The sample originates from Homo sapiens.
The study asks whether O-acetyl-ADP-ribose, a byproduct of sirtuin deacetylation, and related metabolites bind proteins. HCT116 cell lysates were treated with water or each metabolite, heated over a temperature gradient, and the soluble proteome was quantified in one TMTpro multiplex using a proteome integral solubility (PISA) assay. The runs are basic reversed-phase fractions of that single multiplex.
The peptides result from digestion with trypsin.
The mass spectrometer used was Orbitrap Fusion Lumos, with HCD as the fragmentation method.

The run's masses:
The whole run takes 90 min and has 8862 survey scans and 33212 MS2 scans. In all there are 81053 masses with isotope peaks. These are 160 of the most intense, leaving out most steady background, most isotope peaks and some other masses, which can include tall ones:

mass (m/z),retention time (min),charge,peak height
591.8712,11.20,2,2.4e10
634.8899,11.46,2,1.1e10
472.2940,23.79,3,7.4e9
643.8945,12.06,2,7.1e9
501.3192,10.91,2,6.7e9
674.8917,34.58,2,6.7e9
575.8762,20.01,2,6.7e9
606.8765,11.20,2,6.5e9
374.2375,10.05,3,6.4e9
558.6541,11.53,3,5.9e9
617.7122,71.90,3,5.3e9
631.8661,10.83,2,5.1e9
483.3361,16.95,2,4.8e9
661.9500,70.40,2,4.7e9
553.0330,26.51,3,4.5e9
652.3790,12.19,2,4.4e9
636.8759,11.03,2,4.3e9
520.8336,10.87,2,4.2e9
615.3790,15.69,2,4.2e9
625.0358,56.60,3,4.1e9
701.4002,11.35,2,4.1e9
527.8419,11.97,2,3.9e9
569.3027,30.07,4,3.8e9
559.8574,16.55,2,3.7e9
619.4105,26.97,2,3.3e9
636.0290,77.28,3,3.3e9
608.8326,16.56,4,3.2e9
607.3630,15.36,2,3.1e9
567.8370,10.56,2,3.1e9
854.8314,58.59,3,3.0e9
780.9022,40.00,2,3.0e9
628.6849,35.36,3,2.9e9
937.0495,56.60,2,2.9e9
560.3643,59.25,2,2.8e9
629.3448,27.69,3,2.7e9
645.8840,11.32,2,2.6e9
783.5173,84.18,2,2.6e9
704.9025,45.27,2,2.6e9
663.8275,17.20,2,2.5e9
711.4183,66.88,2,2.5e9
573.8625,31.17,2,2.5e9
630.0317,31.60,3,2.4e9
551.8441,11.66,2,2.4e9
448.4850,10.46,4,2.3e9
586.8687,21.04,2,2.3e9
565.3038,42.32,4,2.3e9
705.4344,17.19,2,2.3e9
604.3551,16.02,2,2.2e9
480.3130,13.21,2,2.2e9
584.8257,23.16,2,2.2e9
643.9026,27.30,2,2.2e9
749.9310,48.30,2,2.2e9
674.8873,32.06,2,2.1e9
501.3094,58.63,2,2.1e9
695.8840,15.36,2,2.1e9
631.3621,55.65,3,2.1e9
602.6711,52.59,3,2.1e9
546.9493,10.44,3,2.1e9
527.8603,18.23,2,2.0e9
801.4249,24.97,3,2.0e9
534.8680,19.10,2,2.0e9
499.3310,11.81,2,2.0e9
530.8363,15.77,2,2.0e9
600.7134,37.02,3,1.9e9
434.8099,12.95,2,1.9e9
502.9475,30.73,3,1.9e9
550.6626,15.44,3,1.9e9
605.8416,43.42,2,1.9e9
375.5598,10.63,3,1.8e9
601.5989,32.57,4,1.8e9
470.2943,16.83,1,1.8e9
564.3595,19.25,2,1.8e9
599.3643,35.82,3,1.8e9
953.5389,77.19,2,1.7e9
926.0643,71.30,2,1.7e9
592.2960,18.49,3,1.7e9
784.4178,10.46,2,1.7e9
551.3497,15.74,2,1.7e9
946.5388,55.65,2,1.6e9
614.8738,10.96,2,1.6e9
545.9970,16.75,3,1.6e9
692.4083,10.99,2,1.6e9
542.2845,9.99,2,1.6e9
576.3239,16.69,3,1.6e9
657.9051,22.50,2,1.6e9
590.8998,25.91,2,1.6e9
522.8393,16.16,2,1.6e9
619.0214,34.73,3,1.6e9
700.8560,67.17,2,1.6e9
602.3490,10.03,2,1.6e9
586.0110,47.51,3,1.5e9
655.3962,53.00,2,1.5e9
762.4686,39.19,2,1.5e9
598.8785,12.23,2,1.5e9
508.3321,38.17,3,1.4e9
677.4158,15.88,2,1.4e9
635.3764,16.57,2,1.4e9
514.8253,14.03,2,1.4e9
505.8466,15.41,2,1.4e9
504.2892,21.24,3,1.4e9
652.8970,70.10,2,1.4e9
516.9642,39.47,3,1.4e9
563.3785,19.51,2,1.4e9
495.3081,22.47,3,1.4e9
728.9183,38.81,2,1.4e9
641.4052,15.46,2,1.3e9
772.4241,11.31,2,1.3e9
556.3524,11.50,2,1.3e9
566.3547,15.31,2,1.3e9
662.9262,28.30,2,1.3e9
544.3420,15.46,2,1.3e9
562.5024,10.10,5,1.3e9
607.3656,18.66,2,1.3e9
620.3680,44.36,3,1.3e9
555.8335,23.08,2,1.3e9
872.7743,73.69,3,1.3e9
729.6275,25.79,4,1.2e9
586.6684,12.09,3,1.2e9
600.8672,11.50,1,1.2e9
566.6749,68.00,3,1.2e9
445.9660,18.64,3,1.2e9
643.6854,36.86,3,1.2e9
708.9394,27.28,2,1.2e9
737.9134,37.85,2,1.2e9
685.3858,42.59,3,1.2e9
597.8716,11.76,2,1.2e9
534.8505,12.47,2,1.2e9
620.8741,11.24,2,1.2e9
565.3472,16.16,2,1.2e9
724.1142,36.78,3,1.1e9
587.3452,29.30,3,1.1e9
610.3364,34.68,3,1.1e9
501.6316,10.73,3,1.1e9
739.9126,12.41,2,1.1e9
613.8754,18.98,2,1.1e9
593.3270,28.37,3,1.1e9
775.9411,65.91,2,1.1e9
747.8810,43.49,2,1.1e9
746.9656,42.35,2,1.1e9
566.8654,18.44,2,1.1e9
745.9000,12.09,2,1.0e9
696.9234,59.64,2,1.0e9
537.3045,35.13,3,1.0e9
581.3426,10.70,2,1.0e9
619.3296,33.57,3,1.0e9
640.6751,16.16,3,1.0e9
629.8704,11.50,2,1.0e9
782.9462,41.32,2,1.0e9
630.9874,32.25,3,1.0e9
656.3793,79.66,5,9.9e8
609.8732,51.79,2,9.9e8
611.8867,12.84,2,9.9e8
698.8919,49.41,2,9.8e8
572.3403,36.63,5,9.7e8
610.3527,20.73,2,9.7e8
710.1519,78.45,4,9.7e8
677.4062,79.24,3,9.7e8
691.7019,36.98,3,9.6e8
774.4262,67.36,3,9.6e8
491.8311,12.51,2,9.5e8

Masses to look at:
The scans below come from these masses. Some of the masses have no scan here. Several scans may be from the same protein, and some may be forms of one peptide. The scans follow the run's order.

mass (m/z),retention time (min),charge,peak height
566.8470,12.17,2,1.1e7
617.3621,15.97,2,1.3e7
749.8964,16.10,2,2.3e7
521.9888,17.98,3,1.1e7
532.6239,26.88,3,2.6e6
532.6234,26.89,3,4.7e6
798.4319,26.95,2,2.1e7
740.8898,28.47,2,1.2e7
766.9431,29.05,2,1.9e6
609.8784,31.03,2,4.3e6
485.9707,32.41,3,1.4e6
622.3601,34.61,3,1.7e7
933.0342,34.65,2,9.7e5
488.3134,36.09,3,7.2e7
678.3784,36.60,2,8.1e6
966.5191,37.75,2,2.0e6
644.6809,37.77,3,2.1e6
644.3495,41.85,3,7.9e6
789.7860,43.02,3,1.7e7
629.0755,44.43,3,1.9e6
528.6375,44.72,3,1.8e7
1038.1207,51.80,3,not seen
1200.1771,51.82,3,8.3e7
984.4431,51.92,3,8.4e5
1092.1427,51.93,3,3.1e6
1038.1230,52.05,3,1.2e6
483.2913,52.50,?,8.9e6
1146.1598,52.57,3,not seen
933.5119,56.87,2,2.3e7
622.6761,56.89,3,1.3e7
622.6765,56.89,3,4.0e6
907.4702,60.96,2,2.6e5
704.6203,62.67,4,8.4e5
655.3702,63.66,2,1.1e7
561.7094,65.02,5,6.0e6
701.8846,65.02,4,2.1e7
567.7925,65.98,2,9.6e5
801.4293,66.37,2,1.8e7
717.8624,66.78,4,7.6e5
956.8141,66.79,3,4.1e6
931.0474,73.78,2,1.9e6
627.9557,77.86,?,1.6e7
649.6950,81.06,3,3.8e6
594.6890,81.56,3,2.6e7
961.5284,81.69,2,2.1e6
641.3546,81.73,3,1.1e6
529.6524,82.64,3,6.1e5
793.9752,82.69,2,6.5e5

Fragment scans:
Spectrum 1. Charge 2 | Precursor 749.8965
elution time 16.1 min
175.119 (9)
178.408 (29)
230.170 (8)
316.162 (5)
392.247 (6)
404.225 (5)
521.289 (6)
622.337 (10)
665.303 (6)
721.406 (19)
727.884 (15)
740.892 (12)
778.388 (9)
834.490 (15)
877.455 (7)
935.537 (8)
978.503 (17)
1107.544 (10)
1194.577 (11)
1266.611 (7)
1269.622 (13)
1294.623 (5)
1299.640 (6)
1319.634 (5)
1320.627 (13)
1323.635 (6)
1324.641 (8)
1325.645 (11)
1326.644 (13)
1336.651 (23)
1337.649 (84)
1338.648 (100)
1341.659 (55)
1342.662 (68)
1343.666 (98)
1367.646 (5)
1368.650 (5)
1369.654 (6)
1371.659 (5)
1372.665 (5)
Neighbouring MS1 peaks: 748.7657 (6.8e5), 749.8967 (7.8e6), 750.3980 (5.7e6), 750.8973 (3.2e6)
Interpreted peaks: 175.119 = y1 +R, 404.225 = y4 +ATG, 665.303 = y6 +TC(cam), 778.388 = y7 +L, 877.455 = y8 +V, 978.503 = y9 +T, 1107.544 = y10 +E, 392.247 = b1 +(tmtpro)-S, 521.289 = b2 +E, 622.337 = b3 +T, 721.406 = b4 +V, 834.490 = b5 +L, 935.537 = b6 +T, 316.162 = y3-NH3, 740.892 = precursor-H2O^2
ID: (tmtpro)-SETVLTC(cam)ATGR
Confidence: confident

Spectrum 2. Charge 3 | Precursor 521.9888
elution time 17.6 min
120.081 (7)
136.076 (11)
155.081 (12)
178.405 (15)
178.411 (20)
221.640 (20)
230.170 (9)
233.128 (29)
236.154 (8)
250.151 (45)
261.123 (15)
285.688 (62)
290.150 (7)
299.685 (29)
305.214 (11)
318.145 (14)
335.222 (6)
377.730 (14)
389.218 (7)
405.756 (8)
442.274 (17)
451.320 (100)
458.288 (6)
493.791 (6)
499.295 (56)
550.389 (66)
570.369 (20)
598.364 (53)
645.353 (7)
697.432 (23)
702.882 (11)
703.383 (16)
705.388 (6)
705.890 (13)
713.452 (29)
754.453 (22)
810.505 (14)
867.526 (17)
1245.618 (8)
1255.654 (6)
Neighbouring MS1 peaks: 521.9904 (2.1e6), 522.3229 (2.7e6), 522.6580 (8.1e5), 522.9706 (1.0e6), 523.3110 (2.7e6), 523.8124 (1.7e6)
Interpreted peaks: 451.320 = y1 +K(tmtpro), 550.389 = y2 +V, 713.452 = y3 +Y, 810.505 = y4 +P, 405.756 = y4^2, 867.526 = y5 +G, 442.274 = b1 +(tmtpro)-H, 221.640 = b1^2, 499.295 = b2 +G, 250.151 = b2^2, 598.364 = b3 +V, 299.685 = b3^2, 697.432 = b4 +V, 754.453 = b5 +G, 377.730 = b5^2, 570.369 = a3, 155.081 = internal GP, 233.128 = internal PY-CO, 261.123 = internal PY, 318.145 = internal GPY, 136.076 = imm(Y), 305.214 = cleaved tag
ID: (tmtpro)-HGVVGPYVK(tmtpro)
Confidence: confident

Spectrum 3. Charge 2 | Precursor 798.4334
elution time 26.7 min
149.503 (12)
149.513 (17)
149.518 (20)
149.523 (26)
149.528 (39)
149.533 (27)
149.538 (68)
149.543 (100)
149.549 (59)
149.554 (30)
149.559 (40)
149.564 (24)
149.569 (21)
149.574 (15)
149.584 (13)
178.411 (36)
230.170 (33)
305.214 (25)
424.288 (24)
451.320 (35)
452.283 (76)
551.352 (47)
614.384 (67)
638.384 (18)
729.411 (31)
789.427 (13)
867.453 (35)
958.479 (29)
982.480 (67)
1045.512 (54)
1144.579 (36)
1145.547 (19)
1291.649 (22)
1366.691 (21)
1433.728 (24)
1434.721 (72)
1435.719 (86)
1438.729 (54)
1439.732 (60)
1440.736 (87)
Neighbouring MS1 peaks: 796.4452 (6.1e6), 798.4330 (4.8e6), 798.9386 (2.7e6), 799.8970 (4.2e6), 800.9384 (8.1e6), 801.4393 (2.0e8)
Interpreted peaks: 451.320 = y1 +K(tmtpro), 614.384 = y2 +Y, 729.411 = y3 +D, 958.479 = y6 +GGD, 1045.512 = y7 +S, 1144.579 = y8 +V, 452.283 = b1 +(tmtpro)-F, 551.352 = b2 +V, 638.384 = b3 +S, 867.453 = b6 +GGD, 982.480 = b7 +D, 1145.547 = b8 +Y, 424.288 = a1, 789.427 = precursor-H2O^2, 305.214 = cleaved tag
ID: (tmtpro)-FVSGGDDYK(tmtpro)
Confidence: confident

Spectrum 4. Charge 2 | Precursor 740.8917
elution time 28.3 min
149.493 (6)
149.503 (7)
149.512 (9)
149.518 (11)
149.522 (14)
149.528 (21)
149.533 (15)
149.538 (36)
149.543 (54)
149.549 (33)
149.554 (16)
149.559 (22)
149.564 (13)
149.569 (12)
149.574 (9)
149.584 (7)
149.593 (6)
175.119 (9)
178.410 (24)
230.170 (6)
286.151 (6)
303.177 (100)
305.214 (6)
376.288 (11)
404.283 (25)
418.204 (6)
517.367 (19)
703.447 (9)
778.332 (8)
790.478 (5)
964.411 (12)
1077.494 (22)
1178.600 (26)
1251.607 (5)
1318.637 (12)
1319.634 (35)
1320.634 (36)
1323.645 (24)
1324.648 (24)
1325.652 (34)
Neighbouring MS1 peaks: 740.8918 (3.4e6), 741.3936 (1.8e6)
Interpreted peaks: 175.119 = y1 +R, 303.177 = y2 +Q, 418.204 = y3 +D, 778.332 = y7, 964.411 = y8 +W, 1077.494 = y9 +L, 404.283 = b1 +(tmtpro)-V, 517.367 = b2 +L, 703.447 = b3 +W, 790.478 = b4 +S, 1178.600 = b8, 286.151 = y2-NH3, 376.288 = a1, 305.214 = cleaved tag
ID: (tmtpro)-VLWSGSEDQR
Confidence: confident

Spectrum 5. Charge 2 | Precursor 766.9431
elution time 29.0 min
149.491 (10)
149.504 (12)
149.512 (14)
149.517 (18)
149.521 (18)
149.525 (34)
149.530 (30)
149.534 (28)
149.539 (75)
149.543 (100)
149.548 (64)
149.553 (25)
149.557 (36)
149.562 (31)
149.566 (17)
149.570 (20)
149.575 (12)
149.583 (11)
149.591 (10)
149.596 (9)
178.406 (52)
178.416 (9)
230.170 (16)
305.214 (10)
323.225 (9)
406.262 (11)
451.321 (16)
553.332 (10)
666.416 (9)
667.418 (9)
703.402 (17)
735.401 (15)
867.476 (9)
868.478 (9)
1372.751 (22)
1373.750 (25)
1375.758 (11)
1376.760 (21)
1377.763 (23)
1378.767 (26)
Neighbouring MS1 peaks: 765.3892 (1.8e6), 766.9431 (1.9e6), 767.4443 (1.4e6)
Interpreted peaks: 451.321 = y1 +K(tmtpro), 867.476 = y5, 406.262 = b1 +(tmtpro)-T, 553.332 = b2 +F, 666.416 = b3 +I, 305.214 = cleaved tag, 868.478 = y5 iso1
ID: (tmtpro)-TFIASEEK(tmtpro)
Confidence: tentative

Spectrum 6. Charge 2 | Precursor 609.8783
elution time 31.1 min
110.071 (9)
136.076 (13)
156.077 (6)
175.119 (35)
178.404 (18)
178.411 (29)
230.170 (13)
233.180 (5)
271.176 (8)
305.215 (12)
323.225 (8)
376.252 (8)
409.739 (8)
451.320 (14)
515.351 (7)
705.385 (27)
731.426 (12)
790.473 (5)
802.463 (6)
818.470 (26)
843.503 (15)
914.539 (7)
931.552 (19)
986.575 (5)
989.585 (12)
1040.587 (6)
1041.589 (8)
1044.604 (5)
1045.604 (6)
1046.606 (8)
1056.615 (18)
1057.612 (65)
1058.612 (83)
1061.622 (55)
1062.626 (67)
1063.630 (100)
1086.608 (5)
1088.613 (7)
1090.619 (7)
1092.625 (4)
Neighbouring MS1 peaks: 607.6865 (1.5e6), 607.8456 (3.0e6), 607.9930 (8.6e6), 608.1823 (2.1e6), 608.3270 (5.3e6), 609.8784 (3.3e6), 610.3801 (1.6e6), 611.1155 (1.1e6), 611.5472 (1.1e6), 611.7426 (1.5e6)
Interpreted peaks: 175.119 = y1 +R, 843.503 = y8, 376.252 = b1 +(tmtpro)-A, 705.385 = b5, 818.470 = b6 +L, 931.552 = b7 +L, 271.176 = y2-NH3, 790.473 = a6, 305.215 = cleaved tag
ID: (tmtpro)-AGTGNLLLR
Confidence: confident

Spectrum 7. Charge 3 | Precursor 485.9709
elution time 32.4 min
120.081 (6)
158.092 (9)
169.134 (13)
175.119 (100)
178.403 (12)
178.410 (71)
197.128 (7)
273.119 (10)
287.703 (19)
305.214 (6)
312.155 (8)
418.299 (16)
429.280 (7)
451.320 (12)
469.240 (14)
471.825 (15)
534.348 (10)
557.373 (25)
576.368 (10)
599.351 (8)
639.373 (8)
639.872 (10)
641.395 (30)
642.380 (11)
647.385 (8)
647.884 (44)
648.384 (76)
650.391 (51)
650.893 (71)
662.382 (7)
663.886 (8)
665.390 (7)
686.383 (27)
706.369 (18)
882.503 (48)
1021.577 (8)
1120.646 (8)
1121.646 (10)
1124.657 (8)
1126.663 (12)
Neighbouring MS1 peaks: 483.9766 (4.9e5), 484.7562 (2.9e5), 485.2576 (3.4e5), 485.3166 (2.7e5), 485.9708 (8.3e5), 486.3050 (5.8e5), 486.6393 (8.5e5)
Interpreted peaks: 175.119 = y1 +R, 599.351 = y5, 686.383 = y6 +S, 882.503 = y8 +PV, 418.299 = b1 +(tmtpro)-I, 287.703 = b2^2 +R, 429.280 = b5^2 +PVS, 534.348 = b7^2 +LP, 641.395 = b9^2 +VD, 158.092 = y1-NH3, 273.119 = y2-NH3, 469.240 = y4-NH3, 1021.577 = y9-NH3, 557.373 = b2-NH3, 312.155 = internal PVD, 305.214 = cleaved tag
ID: (tmtpro)-IRPVSLPVDR
Confidence: confident

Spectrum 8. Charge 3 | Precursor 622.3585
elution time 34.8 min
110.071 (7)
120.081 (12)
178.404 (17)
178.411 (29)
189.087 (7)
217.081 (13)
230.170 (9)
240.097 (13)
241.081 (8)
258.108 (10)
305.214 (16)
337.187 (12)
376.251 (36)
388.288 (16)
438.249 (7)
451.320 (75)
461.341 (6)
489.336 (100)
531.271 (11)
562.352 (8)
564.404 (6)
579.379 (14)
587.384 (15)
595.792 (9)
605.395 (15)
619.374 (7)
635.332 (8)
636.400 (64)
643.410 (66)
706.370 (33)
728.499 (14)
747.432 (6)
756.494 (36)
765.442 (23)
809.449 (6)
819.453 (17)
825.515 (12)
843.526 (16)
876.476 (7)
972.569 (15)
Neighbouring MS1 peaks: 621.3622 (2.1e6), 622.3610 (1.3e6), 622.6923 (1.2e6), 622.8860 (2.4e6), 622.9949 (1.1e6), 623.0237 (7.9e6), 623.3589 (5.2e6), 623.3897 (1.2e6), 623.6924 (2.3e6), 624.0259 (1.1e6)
Interpreted peaks: 451.320 = y1 +K(tmtpro), 579.379 = y2 +Q, 636.400 = y3 +G, 765.442 = y4 +E, 376.251 = b1 +(tmtpro)-A, 489.336 = b2 +L, 643.410 = b4 +PG, 756.494 = b5 +L, 843.526 = b6 +S, 972.569 = b7 +E, 562.352 = y2-NH3, 619.374 = y3-NH3, 747.432 = y4-H2O, 876.476 = y5-NH3, 438.249 = y5-H2O^2, 825.515 = b6-H2O, 461.341 = a2, 728.499 = a5, 189.087 = internal SE-CO, 217.081 = internal SE, 240.097 = internal EQ-H2O, 258.108 = internal EQ, 305.214 = cleaved tag
ID: (tmtpro)-ALPGLSEQEGQK(tmtpro)
Confidence: confident

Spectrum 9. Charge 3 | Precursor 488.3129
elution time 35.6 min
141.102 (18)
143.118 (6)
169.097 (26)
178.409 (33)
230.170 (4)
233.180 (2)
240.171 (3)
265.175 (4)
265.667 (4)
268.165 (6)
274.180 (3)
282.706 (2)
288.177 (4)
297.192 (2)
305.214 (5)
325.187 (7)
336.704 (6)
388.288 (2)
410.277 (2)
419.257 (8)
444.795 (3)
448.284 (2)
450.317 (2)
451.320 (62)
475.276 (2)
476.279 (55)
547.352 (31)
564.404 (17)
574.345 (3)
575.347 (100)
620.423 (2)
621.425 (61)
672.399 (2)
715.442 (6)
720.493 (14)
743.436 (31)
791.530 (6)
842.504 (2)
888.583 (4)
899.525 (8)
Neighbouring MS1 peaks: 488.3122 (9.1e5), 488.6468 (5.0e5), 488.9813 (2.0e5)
Interpreted peaks: 451.320 = y1 +K(tmtpro), 564.404 = y2 +L, 282.706 = y2^2, 621.425 = y3 +G, 720.493 = y4 +V, 791.530 = y5 +A, 888.583 = y6 +P, 444.795 = y6^2, 419.257 = b1 +(tmtpro)-N, 476.279 = b2 +G, 575.347 = b3 +V, 672.399 = b4 +P, 743.436 = b5 +A, 842.504 = b6 +V, 899.525 = b7 +G, 448.284 = a2, 547.352 = a3, 715.442 = a5, 141.102 = internal PA-CO, 169.097 = internal PA, 268.165 = internal VPA, 325.187 = internal GVPA, 305.214 = cleaved tag
ID: (tmtpro)-NGVPAVGLK(tmtpro)
Confidence: confident

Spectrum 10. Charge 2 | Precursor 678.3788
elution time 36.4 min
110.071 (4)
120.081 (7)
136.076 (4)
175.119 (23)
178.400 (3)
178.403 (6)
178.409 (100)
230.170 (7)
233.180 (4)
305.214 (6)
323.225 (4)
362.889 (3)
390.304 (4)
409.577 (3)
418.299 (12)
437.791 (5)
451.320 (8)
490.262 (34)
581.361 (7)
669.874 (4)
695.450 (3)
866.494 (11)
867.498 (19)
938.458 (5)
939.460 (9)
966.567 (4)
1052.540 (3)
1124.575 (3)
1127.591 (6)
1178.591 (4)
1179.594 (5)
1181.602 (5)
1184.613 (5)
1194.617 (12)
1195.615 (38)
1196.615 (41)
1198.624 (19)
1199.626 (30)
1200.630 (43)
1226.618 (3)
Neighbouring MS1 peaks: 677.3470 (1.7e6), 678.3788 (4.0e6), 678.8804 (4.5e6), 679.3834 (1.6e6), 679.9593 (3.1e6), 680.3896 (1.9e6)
Interpreted peaks: 175.119 = y1 +R, 490.262 = y4 +VSE, 938.458 = y8, 418.299 = b1 +(tmtpro)-L, 581.361 = b2 +Y, 866.494 = b5 +LGD, 390.304 = a1, 136.076 = imm(Y), 305.214 = cleaved tag
ID: (tmtpro)-LYLGDVSER
Confidence: fairly confident

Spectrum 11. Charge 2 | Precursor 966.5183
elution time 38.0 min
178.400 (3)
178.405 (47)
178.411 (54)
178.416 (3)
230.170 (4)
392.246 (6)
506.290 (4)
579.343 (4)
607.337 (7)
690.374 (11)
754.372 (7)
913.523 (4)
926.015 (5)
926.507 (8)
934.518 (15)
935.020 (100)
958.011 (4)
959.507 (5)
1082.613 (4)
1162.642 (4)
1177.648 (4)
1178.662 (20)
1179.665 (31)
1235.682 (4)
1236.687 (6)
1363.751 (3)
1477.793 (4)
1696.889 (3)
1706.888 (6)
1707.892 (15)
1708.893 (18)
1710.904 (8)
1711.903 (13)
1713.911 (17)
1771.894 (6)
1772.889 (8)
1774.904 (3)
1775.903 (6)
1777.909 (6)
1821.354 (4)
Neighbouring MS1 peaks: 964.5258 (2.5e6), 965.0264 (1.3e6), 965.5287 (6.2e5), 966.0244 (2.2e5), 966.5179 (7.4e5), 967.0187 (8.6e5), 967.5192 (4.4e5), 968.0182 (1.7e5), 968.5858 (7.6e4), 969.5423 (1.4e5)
Interpreted peaks: 1178.662 = y12, 392.246 = b1 +(tmtpro)-S, 506.290 = b2 +N, 607.337 = b3 +T, 754.372 = b4 +M(ox), 690.374 = b4-CH4SO, 579.343 = a3, 934.518 = precursor-CH4SO^2, 958.011 = precursor-NH3^2
ID: (tmtpro)-SNTM(ox)PPNLGNAGLLGR
Confidence: fairly confident

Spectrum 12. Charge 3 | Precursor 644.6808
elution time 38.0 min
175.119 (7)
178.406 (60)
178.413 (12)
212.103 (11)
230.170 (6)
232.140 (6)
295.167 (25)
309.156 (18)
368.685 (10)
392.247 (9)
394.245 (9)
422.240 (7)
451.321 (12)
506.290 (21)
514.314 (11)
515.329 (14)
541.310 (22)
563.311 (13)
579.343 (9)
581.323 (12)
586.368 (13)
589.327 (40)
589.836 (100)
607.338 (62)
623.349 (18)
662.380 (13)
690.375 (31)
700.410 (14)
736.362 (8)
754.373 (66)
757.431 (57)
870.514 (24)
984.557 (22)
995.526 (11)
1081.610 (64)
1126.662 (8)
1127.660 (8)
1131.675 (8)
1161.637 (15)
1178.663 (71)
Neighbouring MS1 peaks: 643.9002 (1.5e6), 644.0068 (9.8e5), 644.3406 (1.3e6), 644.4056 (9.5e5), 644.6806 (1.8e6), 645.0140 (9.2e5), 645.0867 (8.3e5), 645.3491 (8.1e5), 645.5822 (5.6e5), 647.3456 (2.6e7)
The same neutral mass as scan 11, in a different charge state and at about the same time. Shared peaks include that scan's b1, b2, b3, b4 and y12.
Interpreted peaks: 175.119 = y1 +R, 232.140 = y2 +G, 515.329 = y5 +GLL, 586.368 = y6 +A, 700.410 = y7 +N, 757.431 = y8 +G, 870.514 = y9 +L, 984.557 = y10 +N, 1081.610 = y11 +P, 541.310 = y11^2, 1178.663 = y12 +P, 589.836 = y12^2, 392.247 = b1 +(tmtpro)-S, 506.290 = b2 +N, 607.338 = b3 +T, 754.373 = b4 +M(ox), 1161.637 = y12-NH3, 581.323 = y12-NH3^2, 589.327 = b3-H2O, 690.375 = b4-CH4SO, 736.362 = b4-H2O, 579.343 = a3, 623.349 = precursor-CH4SO^3, 212.103 = internal PN, 309.156 = internal PPN, 422.240 = internal PPNL
ID: (tmtpro)-SNTM(ox)PPNLGNAGLLGR
Confidence: confident

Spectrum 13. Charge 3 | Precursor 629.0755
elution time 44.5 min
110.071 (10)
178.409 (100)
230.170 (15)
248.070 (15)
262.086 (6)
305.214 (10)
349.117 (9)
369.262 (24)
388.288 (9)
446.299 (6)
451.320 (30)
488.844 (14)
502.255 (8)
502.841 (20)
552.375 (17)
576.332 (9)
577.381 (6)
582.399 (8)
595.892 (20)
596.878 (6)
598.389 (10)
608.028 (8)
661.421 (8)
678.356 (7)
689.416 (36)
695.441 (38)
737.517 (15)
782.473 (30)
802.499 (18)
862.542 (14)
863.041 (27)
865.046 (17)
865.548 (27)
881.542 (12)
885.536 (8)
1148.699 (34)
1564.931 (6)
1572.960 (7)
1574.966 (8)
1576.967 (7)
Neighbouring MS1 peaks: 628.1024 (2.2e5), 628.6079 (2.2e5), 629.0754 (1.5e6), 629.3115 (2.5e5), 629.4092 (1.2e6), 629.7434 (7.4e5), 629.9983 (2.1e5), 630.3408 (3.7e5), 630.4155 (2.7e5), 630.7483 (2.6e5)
Interpreted peaks: 451.320 = y1 +K(tmtpro), 598.389 = y2 +F, 695.441 = y3 +P, 782.473 = y4 +S, 881.542 = y5 +V, 1148.699 = y8 +PGI, 737.517 = b1 +(tmtpro)-K(tmtpro), 369.262 = b1^2, 446.299 = b3^2 +PG, 502.841 = b4^2 +I, 552.375 = b5^2 +V, 595.892 = b6^2 +S, 305.214 = cleaved tag
ID: (tmtpro)-K(tmtpro)PGIVSPFK(tmtpro)
Confidence: confident

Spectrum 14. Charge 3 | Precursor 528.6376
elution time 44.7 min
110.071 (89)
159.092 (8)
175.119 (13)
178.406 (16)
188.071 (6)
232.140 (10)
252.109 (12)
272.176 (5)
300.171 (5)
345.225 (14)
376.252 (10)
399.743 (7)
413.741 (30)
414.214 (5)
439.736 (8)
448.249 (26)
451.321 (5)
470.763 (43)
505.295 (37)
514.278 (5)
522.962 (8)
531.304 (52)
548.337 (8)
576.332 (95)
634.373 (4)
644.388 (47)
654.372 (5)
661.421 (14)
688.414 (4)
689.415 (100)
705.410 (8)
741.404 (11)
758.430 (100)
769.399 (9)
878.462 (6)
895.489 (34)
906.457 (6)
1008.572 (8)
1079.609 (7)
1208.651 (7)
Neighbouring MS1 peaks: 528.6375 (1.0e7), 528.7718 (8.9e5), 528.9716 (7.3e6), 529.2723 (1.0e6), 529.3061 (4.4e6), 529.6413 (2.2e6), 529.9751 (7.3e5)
Interpreted peaks: 175.119 = y1 +R, 232.140 = y2 +G, 345.225 = y3 +L, 531.304 = y4 +W, 644.388 = y5 +I, 758.430 = y6 +N, 895.489 = y7 +H, 448.249 = y7^2, 1008.572 = y8 +L, 1079.609 = y9 +A, 1208.651 = y10 +E, 376.252 = b1 +(tmtpro)-A, 505.295 = b2 +E, 576.332 = b3 +A, 689.415 = b4 +L, 413.741 = b5^2 +H, 470.763 = b6^2 +N, 514.278 = y4-NH3, 741.404 = y6-NH3, 878.462 = y7-NH3, 439.736 = y7-NH3^2, 548.337 = a3, 661.421 = a4, 522.962 = precursor-NH3^3, 252.109 = internal HN, 272.176 = internal IW-CO, 300.171 = internal IW, 414.214 = internal NIW, 110.071 = imm(H), 159.092 = imm(W)
ID: (tmtpro)-AEALHNIWLGR
Confidence: confident

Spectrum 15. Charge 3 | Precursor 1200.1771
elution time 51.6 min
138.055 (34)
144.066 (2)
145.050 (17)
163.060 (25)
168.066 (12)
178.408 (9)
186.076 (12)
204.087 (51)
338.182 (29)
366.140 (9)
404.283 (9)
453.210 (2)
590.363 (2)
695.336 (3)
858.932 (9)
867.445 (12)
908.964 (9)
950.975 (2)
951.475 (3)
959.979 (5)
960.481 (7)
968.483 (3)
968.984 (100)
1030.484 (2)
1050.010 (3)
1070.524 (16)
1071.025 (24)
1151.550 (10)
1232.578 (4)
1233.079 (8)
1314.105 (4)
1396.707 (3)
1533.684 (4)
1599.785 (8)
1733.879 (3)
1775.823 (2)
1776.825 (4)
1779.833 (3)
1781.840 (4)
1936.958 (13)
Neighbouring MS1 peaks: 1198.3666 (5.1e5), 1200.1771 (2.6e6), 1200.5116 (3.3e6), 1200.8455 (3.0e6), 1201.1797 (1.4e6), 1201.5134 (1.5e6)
Interpreted peaks: 338.182 = y2 +YR, 453.210 = y3 +D, 695.336 = y5 +IE, 1030.484 = y8 +STF, 404.283 = b1 +(tmtpro)-V, 590.363 = b2 +W, 1396.707 = b9, 138.055 = oxonium HexNAc fragment, 144.066 = oxonium HexNAc fragment, 168.066 = oxonium HexNAc-2H2O, 186.076 = oxonium HexNAc-H2O, 204.087 = oxonium HexNAc, 366.140 = oxonium HexHexNAc, 867.445 = Y0^2, 968.984 = Y1^2, 1070.524 = Y2^2, 1151.550 = Y3^2, 1232.578 = Y4^2, 1733.879 = Y0, 1936.958 = Y1, 1071.025 = Y2^2 iso1, 1233.079 = Y4^2 iso1
ID: (tmtpro)-VWN(HexNAc2Hex9)STFIEDYR
Confidence: fairly confident

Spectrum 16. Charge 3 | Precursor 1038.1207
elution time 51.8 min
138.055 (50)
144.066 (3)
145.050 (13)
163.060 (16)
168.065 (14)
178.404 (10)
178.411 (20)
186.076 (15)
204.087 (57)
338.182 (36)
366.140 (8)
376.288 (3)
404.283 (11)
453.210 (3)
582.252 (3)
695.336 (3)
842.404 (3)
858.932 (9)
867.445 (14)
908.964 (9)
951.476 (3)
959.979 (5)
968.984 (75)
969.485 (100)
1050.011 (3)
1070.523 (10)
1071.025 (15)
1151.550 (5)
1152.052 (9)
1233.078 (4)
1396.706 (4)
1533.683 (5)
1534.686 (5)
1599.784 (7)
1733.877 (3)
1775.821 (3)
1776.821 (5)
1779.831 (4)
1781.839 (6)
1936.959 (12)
Interpreted peaks: 338.182 = y2 +YR, 453.210 = y3 +D, 582.252 = y4 +E, 695.336 = y5 +I, 842.404 = y6 +F, 404.283 = b1 +(tmtpro)-V, 1396.706 = b9, 376.288 = a1, 138.055 = oxonium HexNAc fragment, 144.066 = oxonium HexNAc fragment, 168.065 = oxonium HexNAc-2H2O, 186.076 = oxonium HexNAc-H2O, 204.087 = oxonium HexNAc, 366.140 = oxonium HexHexNAc, 867.445 = Y0^2, 968.984 = Y1^2, 1070.523 = Y2^2, 1151.550 = Y3^2, 1733.877 = Y0, 1936.959 = Y1, 969.485 = Y1^2 iso1, 1071.025 = Y2^2 iso1, 1152.052 = Y3^2 iso1
ID: (tmtpro)-VWN(HexNAc2Hex6)STFIEDYR
Confidence: fairly confident

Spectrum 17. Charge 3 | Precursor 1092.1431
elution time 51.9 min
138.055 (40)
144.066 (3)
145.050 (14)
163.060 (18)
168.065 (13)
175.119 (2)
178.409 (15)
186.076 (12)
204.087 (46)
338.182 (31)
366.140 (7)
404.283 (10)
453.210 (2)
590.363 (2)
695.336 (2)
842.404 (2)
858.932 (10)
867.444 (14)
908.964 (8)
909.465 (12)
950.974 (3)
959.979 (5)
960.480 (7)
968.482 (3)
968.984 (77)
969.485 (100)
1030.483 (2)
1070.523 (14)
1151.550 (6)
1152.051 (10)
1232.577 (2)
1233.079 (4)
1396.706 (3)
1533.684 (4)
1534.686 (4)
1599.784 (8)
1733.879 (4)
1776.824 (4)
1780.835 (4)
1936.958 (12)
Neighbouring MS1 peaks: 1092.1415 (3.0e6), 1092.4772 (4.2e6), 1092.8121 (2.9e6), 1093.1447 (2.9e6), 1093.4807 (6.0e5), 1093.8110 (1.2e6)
Interpreted peaks: 175.119 = y1 +R, 338.182 = y2 +Y, 453.210 = y3 +D, 695.336 = y5 +IE, 842.404 = y6 +F, 1030.483 = y8 +ST, 404.283 = b1 +(tmtpro)-V, 590.363 = b2 +W, 1396.706 = b9, 138.055 = oxonium HexNAc fragment, 144.066 = oxonium HexNAc fragment, 168.065 = oxonium HexNAc-2H2O, 186.076 = oxonium HexNAc-H2O, 204.087 = oxonium HexNAc, 366.140 = oxonium HexHexNAc, 867.444 = Y0^2, 968.984 = Y1^2, 1070.523 = Y2^2, 1151.550 = Y3^2, 1232.577 = Y4^2, 1733.879 = Y0, 1936.958 = Y1, 969.485 = Y1^2 iso1, 1152.051 = Y3^2 iso1, 1233.079 = Y4^2 iso1
ID: (tmtpro)-VWN(HexNAc2Hex7)STFIEDYR
Confidence: fairly confident

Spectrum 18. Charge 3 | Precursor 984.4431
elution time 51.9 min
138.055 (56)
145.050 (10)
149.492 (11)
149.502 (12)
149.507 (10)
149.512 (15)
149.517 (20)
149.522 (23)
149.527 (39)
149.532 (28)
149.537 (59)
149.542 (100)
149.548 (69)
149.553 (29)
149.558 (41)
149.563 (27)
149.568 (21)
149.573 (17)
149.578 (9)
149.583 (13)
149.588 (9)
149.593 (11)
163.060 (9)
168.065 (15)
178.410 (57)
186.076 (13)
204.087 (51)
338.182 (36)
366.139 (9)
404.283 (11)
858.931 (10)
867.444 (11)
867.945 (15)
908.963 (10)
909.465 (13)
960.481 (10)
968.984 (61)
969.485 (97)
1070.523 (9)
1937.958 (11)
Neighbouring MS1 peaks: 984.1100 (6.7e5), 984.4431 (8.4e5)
Interpreted peaks: 338.182 = y2 +YR, 404.283 = b1 +(tmtpro)-V, 138.055 = oxonium HexNAc fragment, 168.065 = oxonium HexNAc-2H2O, 186.076 = oxonium HexNAc-H2O, 204.087 = oxonium HexNAc, 366.139 = oxonium HexHexNAc, 867.444 = Y0^2, 968.984 = Y1^2, 1070.523 = Y2^2, 867.945 = Y0^2 iso1, 969.485 = Y1^2 iso1
ID: (tmtpro)-VWN(HexNAc2Hex5)STFIEDYR as its M+1 isotope
Confidence: fairly confident

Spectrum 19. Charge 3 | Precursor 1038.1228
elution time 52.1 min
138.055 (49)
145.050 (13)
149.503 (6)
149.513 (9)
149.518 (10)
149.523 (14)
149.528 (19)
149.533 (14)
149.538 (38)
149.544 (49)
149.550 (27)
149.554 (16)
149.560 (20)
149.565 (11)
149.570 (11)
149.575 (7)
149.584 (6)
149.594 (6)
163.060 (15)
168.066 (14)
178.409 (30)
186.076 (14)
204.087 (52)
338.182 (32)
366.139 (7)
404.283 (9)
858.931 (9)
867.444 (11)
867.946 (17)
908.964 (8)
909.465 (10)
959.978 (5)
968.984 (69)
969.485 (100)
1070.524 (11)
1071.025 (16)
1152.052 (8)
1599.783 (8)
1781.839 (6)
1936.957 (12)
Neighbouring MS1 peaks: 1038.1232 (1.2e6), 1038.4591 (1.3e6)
Interpreted peaks: 338.182 = y2 +YR, 404.283 = b1 +(tmtpro)-V, 138.055 = oxonium HexNAc fragment, 168.066 = oxonium HexNAc-2H2O, 186.076 = oxonium HexNAc-H2O, 204.087 = oxonium HexNAc, 366.139 = oxonium HexHexNAc, 867.444 = Y0^2, 968.984 = Y1^2, 1070.524 = Y2^2, 1936.957 = Y1, 867.946 = Y0^2 iso1, 969.485 = Y1^2 iso1, 1071.025 = Y2^2 iso1
ID: (tmtpro)-VWN(HexNAc2Hex6)STFIEDYR
Confidence: fairly confident

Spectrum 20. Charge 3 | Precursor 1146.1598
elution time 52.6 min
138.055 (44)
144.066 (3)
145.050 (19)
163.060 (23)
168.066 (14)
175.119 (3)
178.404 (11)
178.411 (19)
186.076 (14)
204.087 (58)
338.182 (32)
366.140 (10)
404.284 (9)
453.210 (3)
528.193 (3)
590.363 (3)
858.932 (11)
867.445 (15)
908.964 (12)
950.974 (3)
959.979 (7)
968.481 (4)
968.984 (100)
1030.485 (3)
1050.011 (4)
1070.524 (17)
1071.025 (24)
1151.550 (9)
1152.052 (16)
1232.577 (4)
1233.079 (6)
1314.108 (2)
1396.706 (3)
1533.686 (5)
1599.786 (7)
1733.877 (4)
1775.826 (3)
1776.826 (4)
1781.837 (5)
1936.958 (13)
Interpreted peaks: 175.119 = y1 +R, 338.182 = y2 +Y, 453.210 = y3 +D, 1030.485 = y8, 404.284 = b1 +(tmtpro)-V, 590.363 = b2 +W, 1396.706 = b9, 138.055 = oxonium HexNAc fragment, 144.066 = oxonium HexNAc fragment, 168.066 = oxonium HexNAc-2H2O, 186.076 = oxonium HexNAc-H2O, 204.087 = oxonium HexNAc, 366.140 = oxonium HexHexNAc, 528.193 = oxonium Hex2HexNAc, 867.445 = Y0^2, 968.984 = Y1^2, 1070.524 = Y2^2, 1151.550 = Y3^2, 1232.577 = Y4^2, 1733.877 = Y0, 1936.958 = Y1, 1071.025 = Y2^2 iso1, 1152.052 = Y3^2 iso1, 1233.079 = Y4^2 iso1
ID: (tmtpro)-VWN(HexNAc2Hex8)STFIEDYR
Confidence: fairly confident

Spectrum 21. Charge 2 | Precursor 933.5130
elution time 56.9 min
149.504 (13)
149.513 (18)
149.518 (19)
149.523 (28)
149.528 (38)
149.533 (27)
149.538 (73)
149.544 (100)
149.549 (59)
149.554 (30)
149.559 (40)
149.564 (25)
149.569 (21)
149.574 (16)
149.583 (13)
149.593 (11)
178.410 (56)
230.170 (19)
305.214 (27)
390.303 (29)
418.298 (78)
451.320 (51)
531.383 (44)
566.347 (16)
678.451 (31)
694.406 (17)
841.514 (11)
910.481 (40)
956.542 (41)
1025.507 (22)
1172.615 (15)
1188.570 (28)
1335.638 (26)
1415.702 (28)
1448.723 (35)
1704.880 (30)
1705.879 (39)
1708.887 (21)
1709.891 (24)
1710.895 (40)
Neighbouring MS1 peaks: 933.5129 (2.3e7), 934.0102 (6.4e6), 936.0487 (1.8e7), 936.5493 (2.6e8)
Interpreted peaks: 451.320 = y1 +K(tmtpro), 566.347 = y2 +D, 694.406 = y3 +Q, 910.481 = y5 +SE, 1025.507 = y6 +D, 1188.570 = y7 +Y, 1335.638 = y8 +F, 1448.723 = y9 +L, 418.298 = b1 +(tmtpro)-I, 531.383 = b2 +L, 678.451 = b3 +F, 841.514 = b4 +Y, 956.542 = b5 +D, 1172.615 = b7 +SE, 1415.702 = b9 +QD, 390.303 = a1, 305.214 = cleaved tag
ID: (tmtpro)-ILFYDSEQDK(tmtpro)
Confidence: confident

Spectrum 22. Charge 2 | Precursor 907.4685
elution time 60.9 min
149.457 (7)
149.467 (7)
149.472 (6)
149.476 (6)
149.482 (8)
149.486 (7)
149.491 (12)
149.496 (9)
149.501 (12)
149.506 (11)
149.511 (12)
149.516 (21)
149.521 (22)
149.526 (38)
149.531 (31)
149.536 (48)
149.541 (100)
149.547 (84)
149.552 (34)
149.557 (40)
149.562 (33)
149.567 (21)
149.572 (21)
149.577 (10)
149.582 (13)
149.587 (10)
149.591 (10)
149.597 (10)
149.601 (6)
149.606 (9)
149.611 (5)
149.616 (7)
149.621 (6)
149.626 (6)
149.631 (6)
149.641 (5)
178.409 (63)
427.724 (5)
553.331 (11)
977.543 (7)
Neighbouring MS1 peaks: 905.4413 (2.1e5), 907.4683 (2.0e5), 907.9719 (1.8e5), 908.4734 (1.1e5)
Interpreted peaks: -
ID: none found

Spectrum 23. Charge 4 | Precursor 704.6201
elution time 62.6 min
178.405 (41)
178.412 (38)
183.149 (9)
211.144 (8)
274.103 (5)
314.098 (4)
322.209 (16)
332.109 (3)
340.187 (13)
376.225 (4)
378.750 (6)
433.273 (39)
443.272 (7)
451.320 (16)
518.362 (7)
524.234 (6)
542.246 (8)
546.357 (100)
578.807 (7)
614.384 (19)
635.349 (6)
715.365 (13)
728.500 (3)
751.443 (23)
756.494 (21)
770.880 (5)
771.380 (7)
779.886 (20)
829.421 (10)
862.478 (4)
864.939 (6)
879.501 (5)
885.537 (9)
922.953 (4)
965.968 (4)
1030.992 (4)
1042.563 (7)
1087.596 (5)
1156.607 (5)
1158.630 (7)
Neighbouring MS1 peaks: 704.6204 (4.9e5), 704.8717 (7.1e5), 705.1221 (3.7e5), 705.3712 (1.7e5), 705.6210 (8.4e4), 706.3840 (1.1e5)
Interpreted peaks: 451.320 = y1 +K(tmtpro), 614.384 = y2 +Y, 751.443 = y3 +H, 376.225 = y3^2, 879.501 = y4 +Q, 1042.563 = y5 +Y, 1156.607 = y6 +N, 578.807 = y6^2, 635.349 = y7^2 +L, 715.365 = y8^2 +C(cam), 779.886 = y9^2 +E, 829.421 = y10^2 +V, 864.939 = y11^2 +A, 965.968 = y13^2 +SD, 433.273 = b1 +(tmtpro)-Q, 546.357 = b2 +L, 756.494 = b4 +PL, 885.537 = b5 +E, 1087.596 = b7 +SD, 1158.630 = b8 +A, 862.478 = y4-NH3, 770.880 = y9-H2O^2, 771.380 = y9-NH3^2, 518.362 = a2, 728.500 = a4, 183.149 = internal LP-CO, 211.144 = internal LP, 274.103 = internal SDA, 314.098 = internal ESD-H2O, 332.109 = internal ESD, 340.187 = internal PLE, 542.246 = internal PLESD
ID: (tmtpro)-QLPLESDAVEC(cam)LNYQHYK(tmtpro)
Confidence: confident

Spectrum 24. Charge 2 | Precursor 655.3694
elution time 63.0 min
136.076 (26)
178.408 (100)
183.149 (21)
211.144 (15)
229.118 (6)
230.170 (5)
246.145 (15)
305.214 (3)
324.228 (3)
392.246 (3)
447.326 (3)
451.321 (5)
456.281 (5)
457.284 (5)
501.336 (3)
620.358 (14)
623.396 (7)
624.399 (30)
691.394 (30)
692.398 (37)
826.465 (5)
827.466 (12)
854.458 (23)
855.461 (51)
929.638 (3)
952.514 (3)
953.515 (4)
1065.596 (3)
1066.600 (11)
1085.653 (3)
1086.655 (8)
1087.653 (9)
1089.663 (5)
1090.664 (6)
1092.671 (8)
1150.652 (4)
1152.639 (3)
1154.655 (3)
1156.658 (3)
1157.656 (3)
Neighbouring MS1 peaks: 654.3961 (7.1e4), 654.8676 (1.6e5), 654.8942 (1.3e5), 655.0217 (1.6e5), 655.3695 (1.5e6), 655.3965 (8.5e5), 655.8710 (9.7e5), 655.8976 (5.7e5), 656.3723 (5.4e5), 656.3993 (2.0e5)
Interpreted peaks: 246.145 = y2 +LN, 456.281 = y4 +PI, 392.246 = b1 +(tmtpro)-S, 620.358 = b3 +LD, 691.394 = b4 +A, 854.458 = b5 +Y, 229.118 = y2-NH3, 826.465 = a5, 324.228 = internal PIL, 136.076 = imm(Y), 305.214 = cleaved tag
ID: (tmtpro)-SLDAYPILN
Confidence: confident

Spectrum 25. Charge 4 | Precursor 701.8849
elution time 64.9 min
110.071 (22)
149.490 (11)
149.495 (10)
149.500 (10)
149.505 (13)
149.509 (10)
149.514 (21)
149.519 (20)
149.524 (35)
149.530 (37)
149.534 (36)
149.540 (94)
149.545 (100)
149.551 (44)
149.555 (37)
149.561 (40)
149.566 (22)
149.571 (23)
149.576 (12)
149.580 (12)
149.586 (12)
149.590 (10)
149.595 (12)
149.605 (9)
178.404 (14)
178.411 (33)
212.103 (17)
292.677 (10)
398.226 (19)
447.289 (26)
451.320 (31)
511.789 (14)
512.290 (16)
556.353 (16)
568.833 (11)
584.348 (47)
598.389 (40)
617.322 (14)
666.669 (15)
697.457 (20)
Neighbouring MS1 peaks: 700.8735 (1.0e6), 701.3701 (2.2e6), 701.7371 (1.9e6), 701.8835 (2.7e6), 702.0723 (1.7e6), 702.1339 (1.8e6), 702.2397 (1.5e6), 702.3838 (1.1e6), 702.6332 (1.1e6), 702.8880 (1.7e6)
Interpreted peaks: 451.320 = y1 +K(tmtpro), 598.389 = y2 +F, 697.457 = y3 +V, 447.289 = b2 +(tmtpro)-AA, 584.348 = b3 +H, 292.677 = b3^2, 398.226 = b5^2 +PN, 511.789 = b7^2 +LN, 556.353 = a3, 110.071 = imm(H), 512.290 = b7^2 iso1
ID: (tmtpro)-AAHPNLNLFAAGHDGGM(ox)IVFK(tmtpro)
Confidence: fairly confident

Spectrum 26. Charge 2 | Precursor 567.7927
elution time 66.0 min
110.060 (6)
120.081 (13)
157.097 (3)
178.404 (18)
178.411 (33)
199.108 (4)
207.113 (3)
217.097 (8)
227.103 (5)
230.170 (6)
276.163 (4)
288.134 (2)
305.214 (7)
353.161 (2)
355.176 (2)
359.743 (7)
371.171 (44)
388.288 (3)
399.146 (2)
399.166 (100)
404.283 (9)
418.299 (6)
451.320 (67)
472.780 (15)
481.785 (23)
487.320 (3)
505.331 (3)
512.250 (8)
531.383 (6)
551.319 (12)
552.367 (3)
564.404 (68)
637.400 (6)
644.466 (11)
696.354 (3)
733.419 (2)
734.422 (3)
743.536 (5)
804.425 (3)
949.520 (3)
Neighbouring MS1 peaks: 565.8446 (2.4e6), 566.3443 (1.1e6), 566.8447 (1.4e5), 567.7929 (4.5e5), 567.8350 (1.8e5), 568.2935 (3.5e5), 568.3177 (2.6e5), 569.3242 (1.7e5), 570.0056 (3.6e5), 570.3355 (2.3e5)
Interpreted peaks: -
ID: no reliable match

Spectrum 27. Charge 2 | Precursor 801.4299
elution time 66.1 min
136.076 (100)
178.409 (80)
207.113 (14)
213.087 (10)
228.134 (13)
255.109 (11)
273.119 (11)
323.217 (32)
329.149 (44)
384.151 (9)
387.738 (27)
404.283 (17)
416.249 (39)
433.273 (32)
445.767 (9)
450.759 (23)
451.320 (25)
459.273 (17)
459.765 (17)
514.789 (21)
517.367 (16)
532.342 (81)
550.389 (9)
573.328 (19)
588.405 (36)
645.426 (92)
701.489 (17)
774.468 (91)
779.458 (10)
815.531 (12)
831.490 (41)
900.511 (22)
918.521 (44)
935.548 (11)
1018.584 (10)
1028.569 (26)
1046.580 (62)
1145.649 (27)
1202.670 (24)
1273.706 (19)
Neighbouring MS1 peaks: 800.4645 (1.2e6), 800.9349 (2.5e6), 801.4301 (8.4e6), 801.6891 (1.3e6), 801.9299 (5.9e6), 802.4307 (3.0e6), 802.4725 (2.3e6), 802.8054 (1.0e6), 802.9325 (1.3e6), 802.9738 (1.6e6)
Interpreted peaks: 329.149 = y2 +YF, 433.273 = b1 +(tmtpro)-Q, 532.342 = b2 +V, 645.426 = b3 +L, 774.468 = b4 +E, 831.490 = b5 +G, 918.521 = b6 +S, 1046.580 = b7 +Q, 1145.649 = b8 +V, 1202.670 = b9 +G, 1273.706 = b10 +A, 900.511 = b6-H2O, 1028.569 = b7-H2O, 1018.584 = a7, 228.134 = internal QV, 255.109 = internal GSQ-H2O, 273.119 = internal GSQ, 136.076 = imm(Y)
ID: (tmtpro)-QVLEGSQVGAYF
Confidence: confident

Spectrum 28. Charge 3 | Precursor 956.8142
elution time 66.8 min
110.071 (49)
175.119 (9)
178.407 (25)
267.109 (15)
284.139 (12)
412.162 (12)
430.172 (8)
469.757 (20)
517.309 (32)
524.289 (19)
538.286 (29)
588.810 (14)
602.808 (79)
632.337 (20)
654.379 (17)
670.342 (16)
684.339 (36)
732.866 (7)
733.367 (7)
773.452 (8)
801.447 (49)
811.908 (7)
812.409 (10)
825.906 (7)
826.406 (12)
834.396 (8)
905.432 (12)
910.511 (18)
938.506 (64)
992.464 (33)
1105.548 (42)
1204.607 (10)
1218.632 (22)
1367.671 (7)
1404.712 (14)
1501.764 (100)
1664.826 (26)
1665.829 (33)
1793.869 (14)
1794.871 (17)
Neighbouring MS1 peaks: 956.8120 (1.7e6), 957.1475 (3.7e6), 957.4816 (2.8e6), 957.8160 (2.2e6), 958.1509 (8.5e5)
Interpreted peaks: 175.119 = y1 +R, 517.309 = y4 +QTI, 632.337 = y5 +D, 834.396 = y7 +SD, 905.432 = y8 +A, 992.464 = y9 +S, 1105.548 = y10 +L, 1218.632 = y11 +I, 1404.712 = y12 +W, 1501.764 = y13 +P, 1664.826 = y14 +Y, 1793.869 = y15 +E, 654.379 = b3 +(tmtpro)-TTF, 801.447 = b4 +F, 938.506 = b5 +H, 469.757 = b5^2, 538.286 = b6^2 +H, 1204.607 = b7 +E, 602.808 = b7^2, 1367.671 = b8 +Y, 684.339 = b8^2, 732.866 = b9^2 +P, 825.906 = b10^2 +W, 773.452 = a4, 910.511 = a5, 267.109 = internal HE, 284.139 = internal PW, 412.162 = internal HEY-H2O, 430.172 = internal HEY, 110.071 = imm(H), 733.367 = b9^2 iso1, 826.406 = b10^2 iso1, 1665.829 = y14 iso1, 1794.871 = y15 iso1
ID: (tmtpro)-TTFFHHEYPWILSASDDQTIR
Confidence: confident

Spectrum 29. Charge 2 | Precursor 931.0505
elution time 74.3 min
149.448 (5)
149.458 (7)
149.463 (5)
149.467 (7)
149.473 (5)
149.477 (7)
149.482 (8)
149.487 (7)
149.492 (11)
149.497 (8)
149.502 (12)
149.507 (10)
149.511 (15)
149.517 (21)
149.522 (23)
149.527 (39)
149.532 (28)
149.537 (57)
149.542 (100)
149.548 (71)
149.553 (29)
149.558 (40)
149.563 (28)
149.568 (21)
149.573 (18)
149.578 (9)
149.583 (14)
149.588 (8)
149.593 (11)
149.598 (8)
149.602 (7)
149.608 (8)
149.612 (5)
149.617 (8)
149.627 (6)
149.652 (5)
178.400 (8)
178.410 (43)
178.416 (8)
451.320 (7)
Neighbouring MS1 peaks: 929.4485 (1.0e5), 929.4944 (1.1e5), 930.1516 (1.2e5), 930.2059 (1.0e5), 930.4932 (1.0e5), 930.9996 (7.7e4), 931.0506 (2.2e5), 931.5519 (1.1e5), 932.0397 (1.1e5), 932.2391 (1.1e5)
Interpreted peaks: 451.320 = y1 +K(tmtpro)
ID: (tmtpro)-SLTIFGTGDTLK(tmtpro)
Confidence: tentative

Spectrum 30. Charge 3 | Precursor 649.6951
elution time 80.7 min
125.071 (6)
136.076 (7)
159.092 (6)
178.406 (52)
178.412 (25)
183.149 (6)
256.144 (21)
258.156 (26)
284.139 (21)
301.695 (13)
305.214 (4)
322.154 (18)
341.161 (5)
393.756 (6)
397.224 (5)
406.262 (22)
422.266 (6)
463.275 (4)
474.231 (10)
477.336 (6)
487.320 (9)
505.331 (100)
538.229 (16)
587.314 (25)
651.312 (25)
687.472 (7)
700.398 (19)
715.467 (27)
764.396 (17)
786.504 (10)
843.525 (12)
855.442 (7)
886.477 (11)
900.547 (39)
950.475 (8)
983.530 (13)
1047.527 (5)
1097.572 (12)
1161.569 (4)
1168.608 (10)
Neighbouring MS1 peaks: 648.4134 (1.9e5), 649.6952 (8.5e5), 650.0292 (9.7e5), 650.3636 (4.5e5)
Interpreted peaks: 322.154 = y2 +M(ox)R, 538.229 = y4 +TD, 651.312 = y5 +I, 764.396 = y6 +L, 950.475 = y7 +W, 1047.527 = y8 +P, 1161.569 = y10 +GG, 406.262 = b1 +(tmtpro)-T, 505.331 = b2 +V, 715.467 = b4 +PI, 786.504 = b5 +A, 843.525 = b6 +G, 900.547 = b7 +G, 258.156 = y2-CH4SO, 474.231 = y4-CH4SO, 587.314 = y5-CH4SO, 700.398 = y6-CH4SO, 886.477 = y7-CH4SO, 983.530 = y8-CH4SO, 1097.572 = y10-CH4SO, 1168.608 = y11-CH4SO, 487.320 = b2-H2O, 477.336 = a2, 687.472 = a4, 256.144 = internal PW-CO, 284.139 = internal PW, 341.161 = internal GPW, 397.224 = internal PWL, 159.092 = imm(W), 305.214 = cleaved tag
ID: (tmtpro)-TVPIAGGPWLITDM(ox)R
Confidence: confident

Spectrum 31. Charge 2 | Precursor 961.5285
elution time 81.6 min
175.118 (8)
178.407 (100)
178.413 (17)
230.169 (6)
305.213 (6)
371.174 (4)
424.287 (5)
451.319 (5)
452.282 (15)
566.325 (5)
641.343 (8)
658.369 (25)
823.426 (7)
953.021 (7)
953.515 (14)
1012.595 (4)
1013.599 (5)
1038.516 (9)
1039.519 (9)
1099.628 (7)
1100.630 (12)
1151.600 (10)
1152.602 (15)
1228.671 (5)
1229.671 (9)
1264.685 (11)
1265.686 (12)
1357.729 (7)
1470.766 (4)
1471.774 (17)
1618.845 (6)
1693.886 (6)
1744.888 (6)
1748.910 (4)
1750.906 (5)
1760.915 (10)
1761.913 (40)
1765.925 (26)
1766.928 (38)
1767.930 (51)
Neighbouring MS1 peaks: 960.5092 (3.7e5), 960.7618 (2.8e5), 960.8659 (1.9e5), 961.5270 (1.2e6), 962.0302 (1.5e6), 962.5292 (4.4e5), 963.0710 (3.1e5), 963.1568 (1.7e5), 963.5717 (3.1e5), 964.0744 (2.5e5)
Interpreted peaks: 175.118 = y1 +R, 658.369 = y5, 1012.595 = y9, 1099.628 = y10 +S, 1228.671 = y11 +E, 1470.766 = y13 +NQ, 452.282 = b1 +(tmtpro)-F, 566.325 = b2 +N, 823.426 = b4 +QE, 1038.516 = b7 +SGA, 1151.600 = b8 +L, 1264.685 = b9 +I, 641.343 = y5-NH3, 424.287 = a1, 953.021 = precursor-NH3^2, 371.174 = internal PLC(cam), 305.213 = cleaved tag, 953.515 = precursor-NH3^2 iso1, 1013.599 = y9 iso1, 1039.519 = b7 iso1, 1265.686 = b9 iso1
ID: (tmtpro)-FNQESGALIPLC(cam)LR
Confidence: confident

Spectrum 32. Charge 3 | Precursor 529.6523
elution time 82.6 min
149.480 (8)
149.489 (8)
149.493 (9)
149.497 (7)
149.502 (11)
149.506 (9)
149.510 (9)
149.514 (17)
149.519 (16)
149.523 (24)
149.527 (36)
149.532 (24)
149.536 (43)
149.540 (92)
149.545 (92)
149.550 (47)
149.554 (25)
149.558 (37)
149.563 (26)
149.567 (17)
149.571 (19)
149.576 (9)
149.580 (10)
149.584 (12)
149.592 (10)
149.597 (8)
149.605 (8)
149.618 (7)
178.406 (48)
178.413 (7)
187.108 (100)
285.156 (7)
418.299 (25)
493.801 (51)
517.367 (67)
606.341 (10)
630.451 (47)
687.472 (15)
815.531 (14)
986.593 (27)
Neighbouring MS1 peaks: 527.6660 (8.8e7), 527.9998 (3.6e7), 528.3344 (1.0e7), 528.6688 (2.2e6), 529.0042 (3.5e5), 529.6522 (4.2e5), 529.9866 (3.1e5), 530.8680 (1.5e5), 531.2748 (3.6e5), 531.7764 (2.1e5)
Interpreted peaks: 187.108 = y2 +PA, 418.299 = b1 +(tmtpro)-L, 517.367 = b2 +V, 630.451 = b3 +I, 687.472 = b4 +G, 815.531 = b5 +Q, 986.593 = b7 +NG, 285.156 = internal NGI
ID: (tmtpro)-LVIGQNGILSTPA
Confidence: confident

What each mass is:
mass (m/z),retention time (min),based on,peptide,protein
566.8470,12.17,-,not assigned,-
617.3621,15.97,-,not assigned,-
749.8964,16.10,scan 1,(tmtpro)-SETVLTC(cam)ATGR,ITGA3
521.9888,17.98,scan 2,(tmtpro)-HGVVGPYVK(tmtpro),PGM1
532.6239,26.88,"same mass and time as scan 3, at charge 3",(tmtpro)-FVSGGDDYK(tmtpro),COPA
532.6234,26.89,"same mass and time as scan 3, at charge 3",(tmtpro)-FVSGGDDYK(tmtpro),COPA
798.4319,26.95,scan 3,(tmtpro)-FVSGGDDYK(tmtpro),COPA
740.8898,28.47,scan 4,(tmtpro)-VLWSGSEDQR,ITGA3
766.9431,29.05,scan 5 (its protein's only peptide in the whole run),(tmtpro)-TFIASEEK(tmtpro) (uncertain),"WDR4, if the peptide is right (rests on one peptide)"
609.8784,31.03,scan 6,(tmtpro)-AGTGNLLLR,COPA
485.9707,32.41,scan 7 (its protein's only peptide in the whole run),(tmtpro)-IRPVSLPVDR,ARHGAP29 (rests on one peptide)
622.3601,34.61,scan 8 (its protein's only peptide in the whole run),(tmtpro)-ALPGLSEQEGQK(tmtpro),GPC1 (rests on one peptide)
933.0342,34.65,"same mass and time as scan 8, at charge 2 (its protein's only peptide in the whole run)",(tmtpro)-ALPGLSEQEGQK(tmtpro),GPC1 (rests on one peptide)
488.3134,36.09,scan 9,(tmtpro)-NGVPAVGLK(tmtpro),COPA
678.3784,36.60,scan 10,(tmtpro)-LYLGDVSER,COPA
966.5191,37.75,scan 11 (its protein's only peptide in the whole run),(tmtpro)-SNTM(ox)PPNLGNAGLLGR,SHKBP1 (rests on one peptide)
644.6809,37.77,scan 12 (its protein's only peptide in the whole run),(tmtpro)-SNTM(ox)PPNLGNAGLLGR,SHKBP1 (rests on one peptide)
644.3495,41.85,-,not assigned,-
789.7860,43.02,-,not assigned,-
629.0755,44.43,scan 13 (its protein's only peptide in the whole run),(tmtpro)-K(tmtpro)PGIVSPFK(tmtpro),CCM2 (rests on one peptide)
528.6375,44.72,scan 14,(tmtpro)-AEALHNIWLGR,C7orf25
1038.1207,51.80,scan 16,(tmtpro)-VWN(HexNAc2Hex6)STFIEDYR,ITGA3
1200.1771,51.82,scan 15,(tmtpro)-VWN(HexNAc2Hex9)STFIEDYR,ITGA3
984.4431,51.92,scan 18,(tmtpro)-VWN(HexNAc2Hex5)STFIEDYR as its M+1 isotope,ITGA3
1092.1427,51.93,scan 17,(tmtpro)-VWN(HexNAc2Hex7)STFIEDYR,ITGA3
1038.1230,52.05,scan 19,(tmtpro)-VWN(HexNAc2Hex6)STFIEDYR,ITGA3
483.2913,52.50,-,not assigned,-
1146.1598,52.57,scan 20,(tmtpro)-VWN(HexNAc2Hex8)STFIEDYR,ITGA3
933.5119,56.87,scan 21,(tmtpro)-ILFYDSEQDK(tmtpro),ROCK2
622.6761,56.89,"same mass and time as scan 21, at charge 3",(tmtpro)-ILFYDSEQDK(tmtpro),ROCK2
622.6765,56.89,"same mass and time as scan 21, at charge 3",(tmtpro)-ILFYDSEQDK(tmtpro),ROCK2
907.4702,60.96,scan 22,not assigned,-
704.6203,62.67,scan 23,(tmtpro)-QLPLESDAVEC(cam)LNYQHYK(tmtpro),HNRNPK
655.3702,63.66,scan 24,(tmtpro)-SLDAYPILN,ITGA3
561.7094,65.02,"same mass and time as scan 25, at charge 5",(tmtpro)-AAHPNLNLFAAGHDGGM(ox)IVFK(tmtpro),COPA
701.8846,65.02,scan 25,(tmtpro)-AAHPNLNLFAAGHDGGM(ox)IVFK(tmtpro),COPA
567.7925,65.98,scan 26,not assigned,-
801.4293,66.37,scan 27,(tmtpro)-QVLEGSQVGAYF,ITGA3
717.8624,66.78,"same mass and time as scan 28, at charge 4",(tmtpro)-TTFFHHEYPWILSASDDQTIR,COPA
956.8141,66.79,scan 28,(tmtpro)-TTFFHHEYPWILSASDDQTIR,COPA
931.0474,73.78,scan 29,(tmtpro)-SLTIFGTGDTLK(tmtpro) (uncertain),"C7orf25, if the peptide is right"
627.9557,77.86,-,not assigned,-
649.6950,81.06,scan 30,(tmtpro)-TVPIAGGPWLITDM(ox)R,SUFU
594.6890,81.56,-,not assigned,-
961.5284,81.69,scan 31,(tmtpro)-FNQESGALIPLC(cam)LR,SUFU
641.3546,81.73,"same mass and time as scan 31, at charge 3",(tmtpro)-FNQESGALIPLC(cam)LR,SUFU
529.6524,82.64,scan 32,(tmtpro)-LVIGQNGILSTPA,PGM1
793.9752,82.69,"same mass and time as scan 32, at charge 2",(tmtpro)-LVIGQNGILSTPA,PGM1

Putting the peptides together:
- Scans 1, 4, 15, 16, 17, 18, 19, 20, 24 and 27: 5 peptides of Integrin alpha-3 (ITGA3, P26006). These scans cover residues 147-156, 296-307, 590-598, 898-908 and 933-943 of its 1051 residues.
- Scans 2 and 32: 2 peptides of Phosphoglucomutase-1 (PGM1, P36871). These scans cover residues 86-98 and 226-234 of its 562 residues.
- Scans 3, 6, 9, 10, 25 and 28: 6 peptides of Coatomer subunit alpha (COPA, P53621). These scans cover residues 66-74, 98-118, 298-318, 459-467, 737-745 and 994-1002 of its 1224 residues.
- Scans 30 and 31: 2 peptides of Suppressor of fused homolog (SUFU, Q9UMX1). These scans cover residues 225-239 and 373-386 of its 484 residues.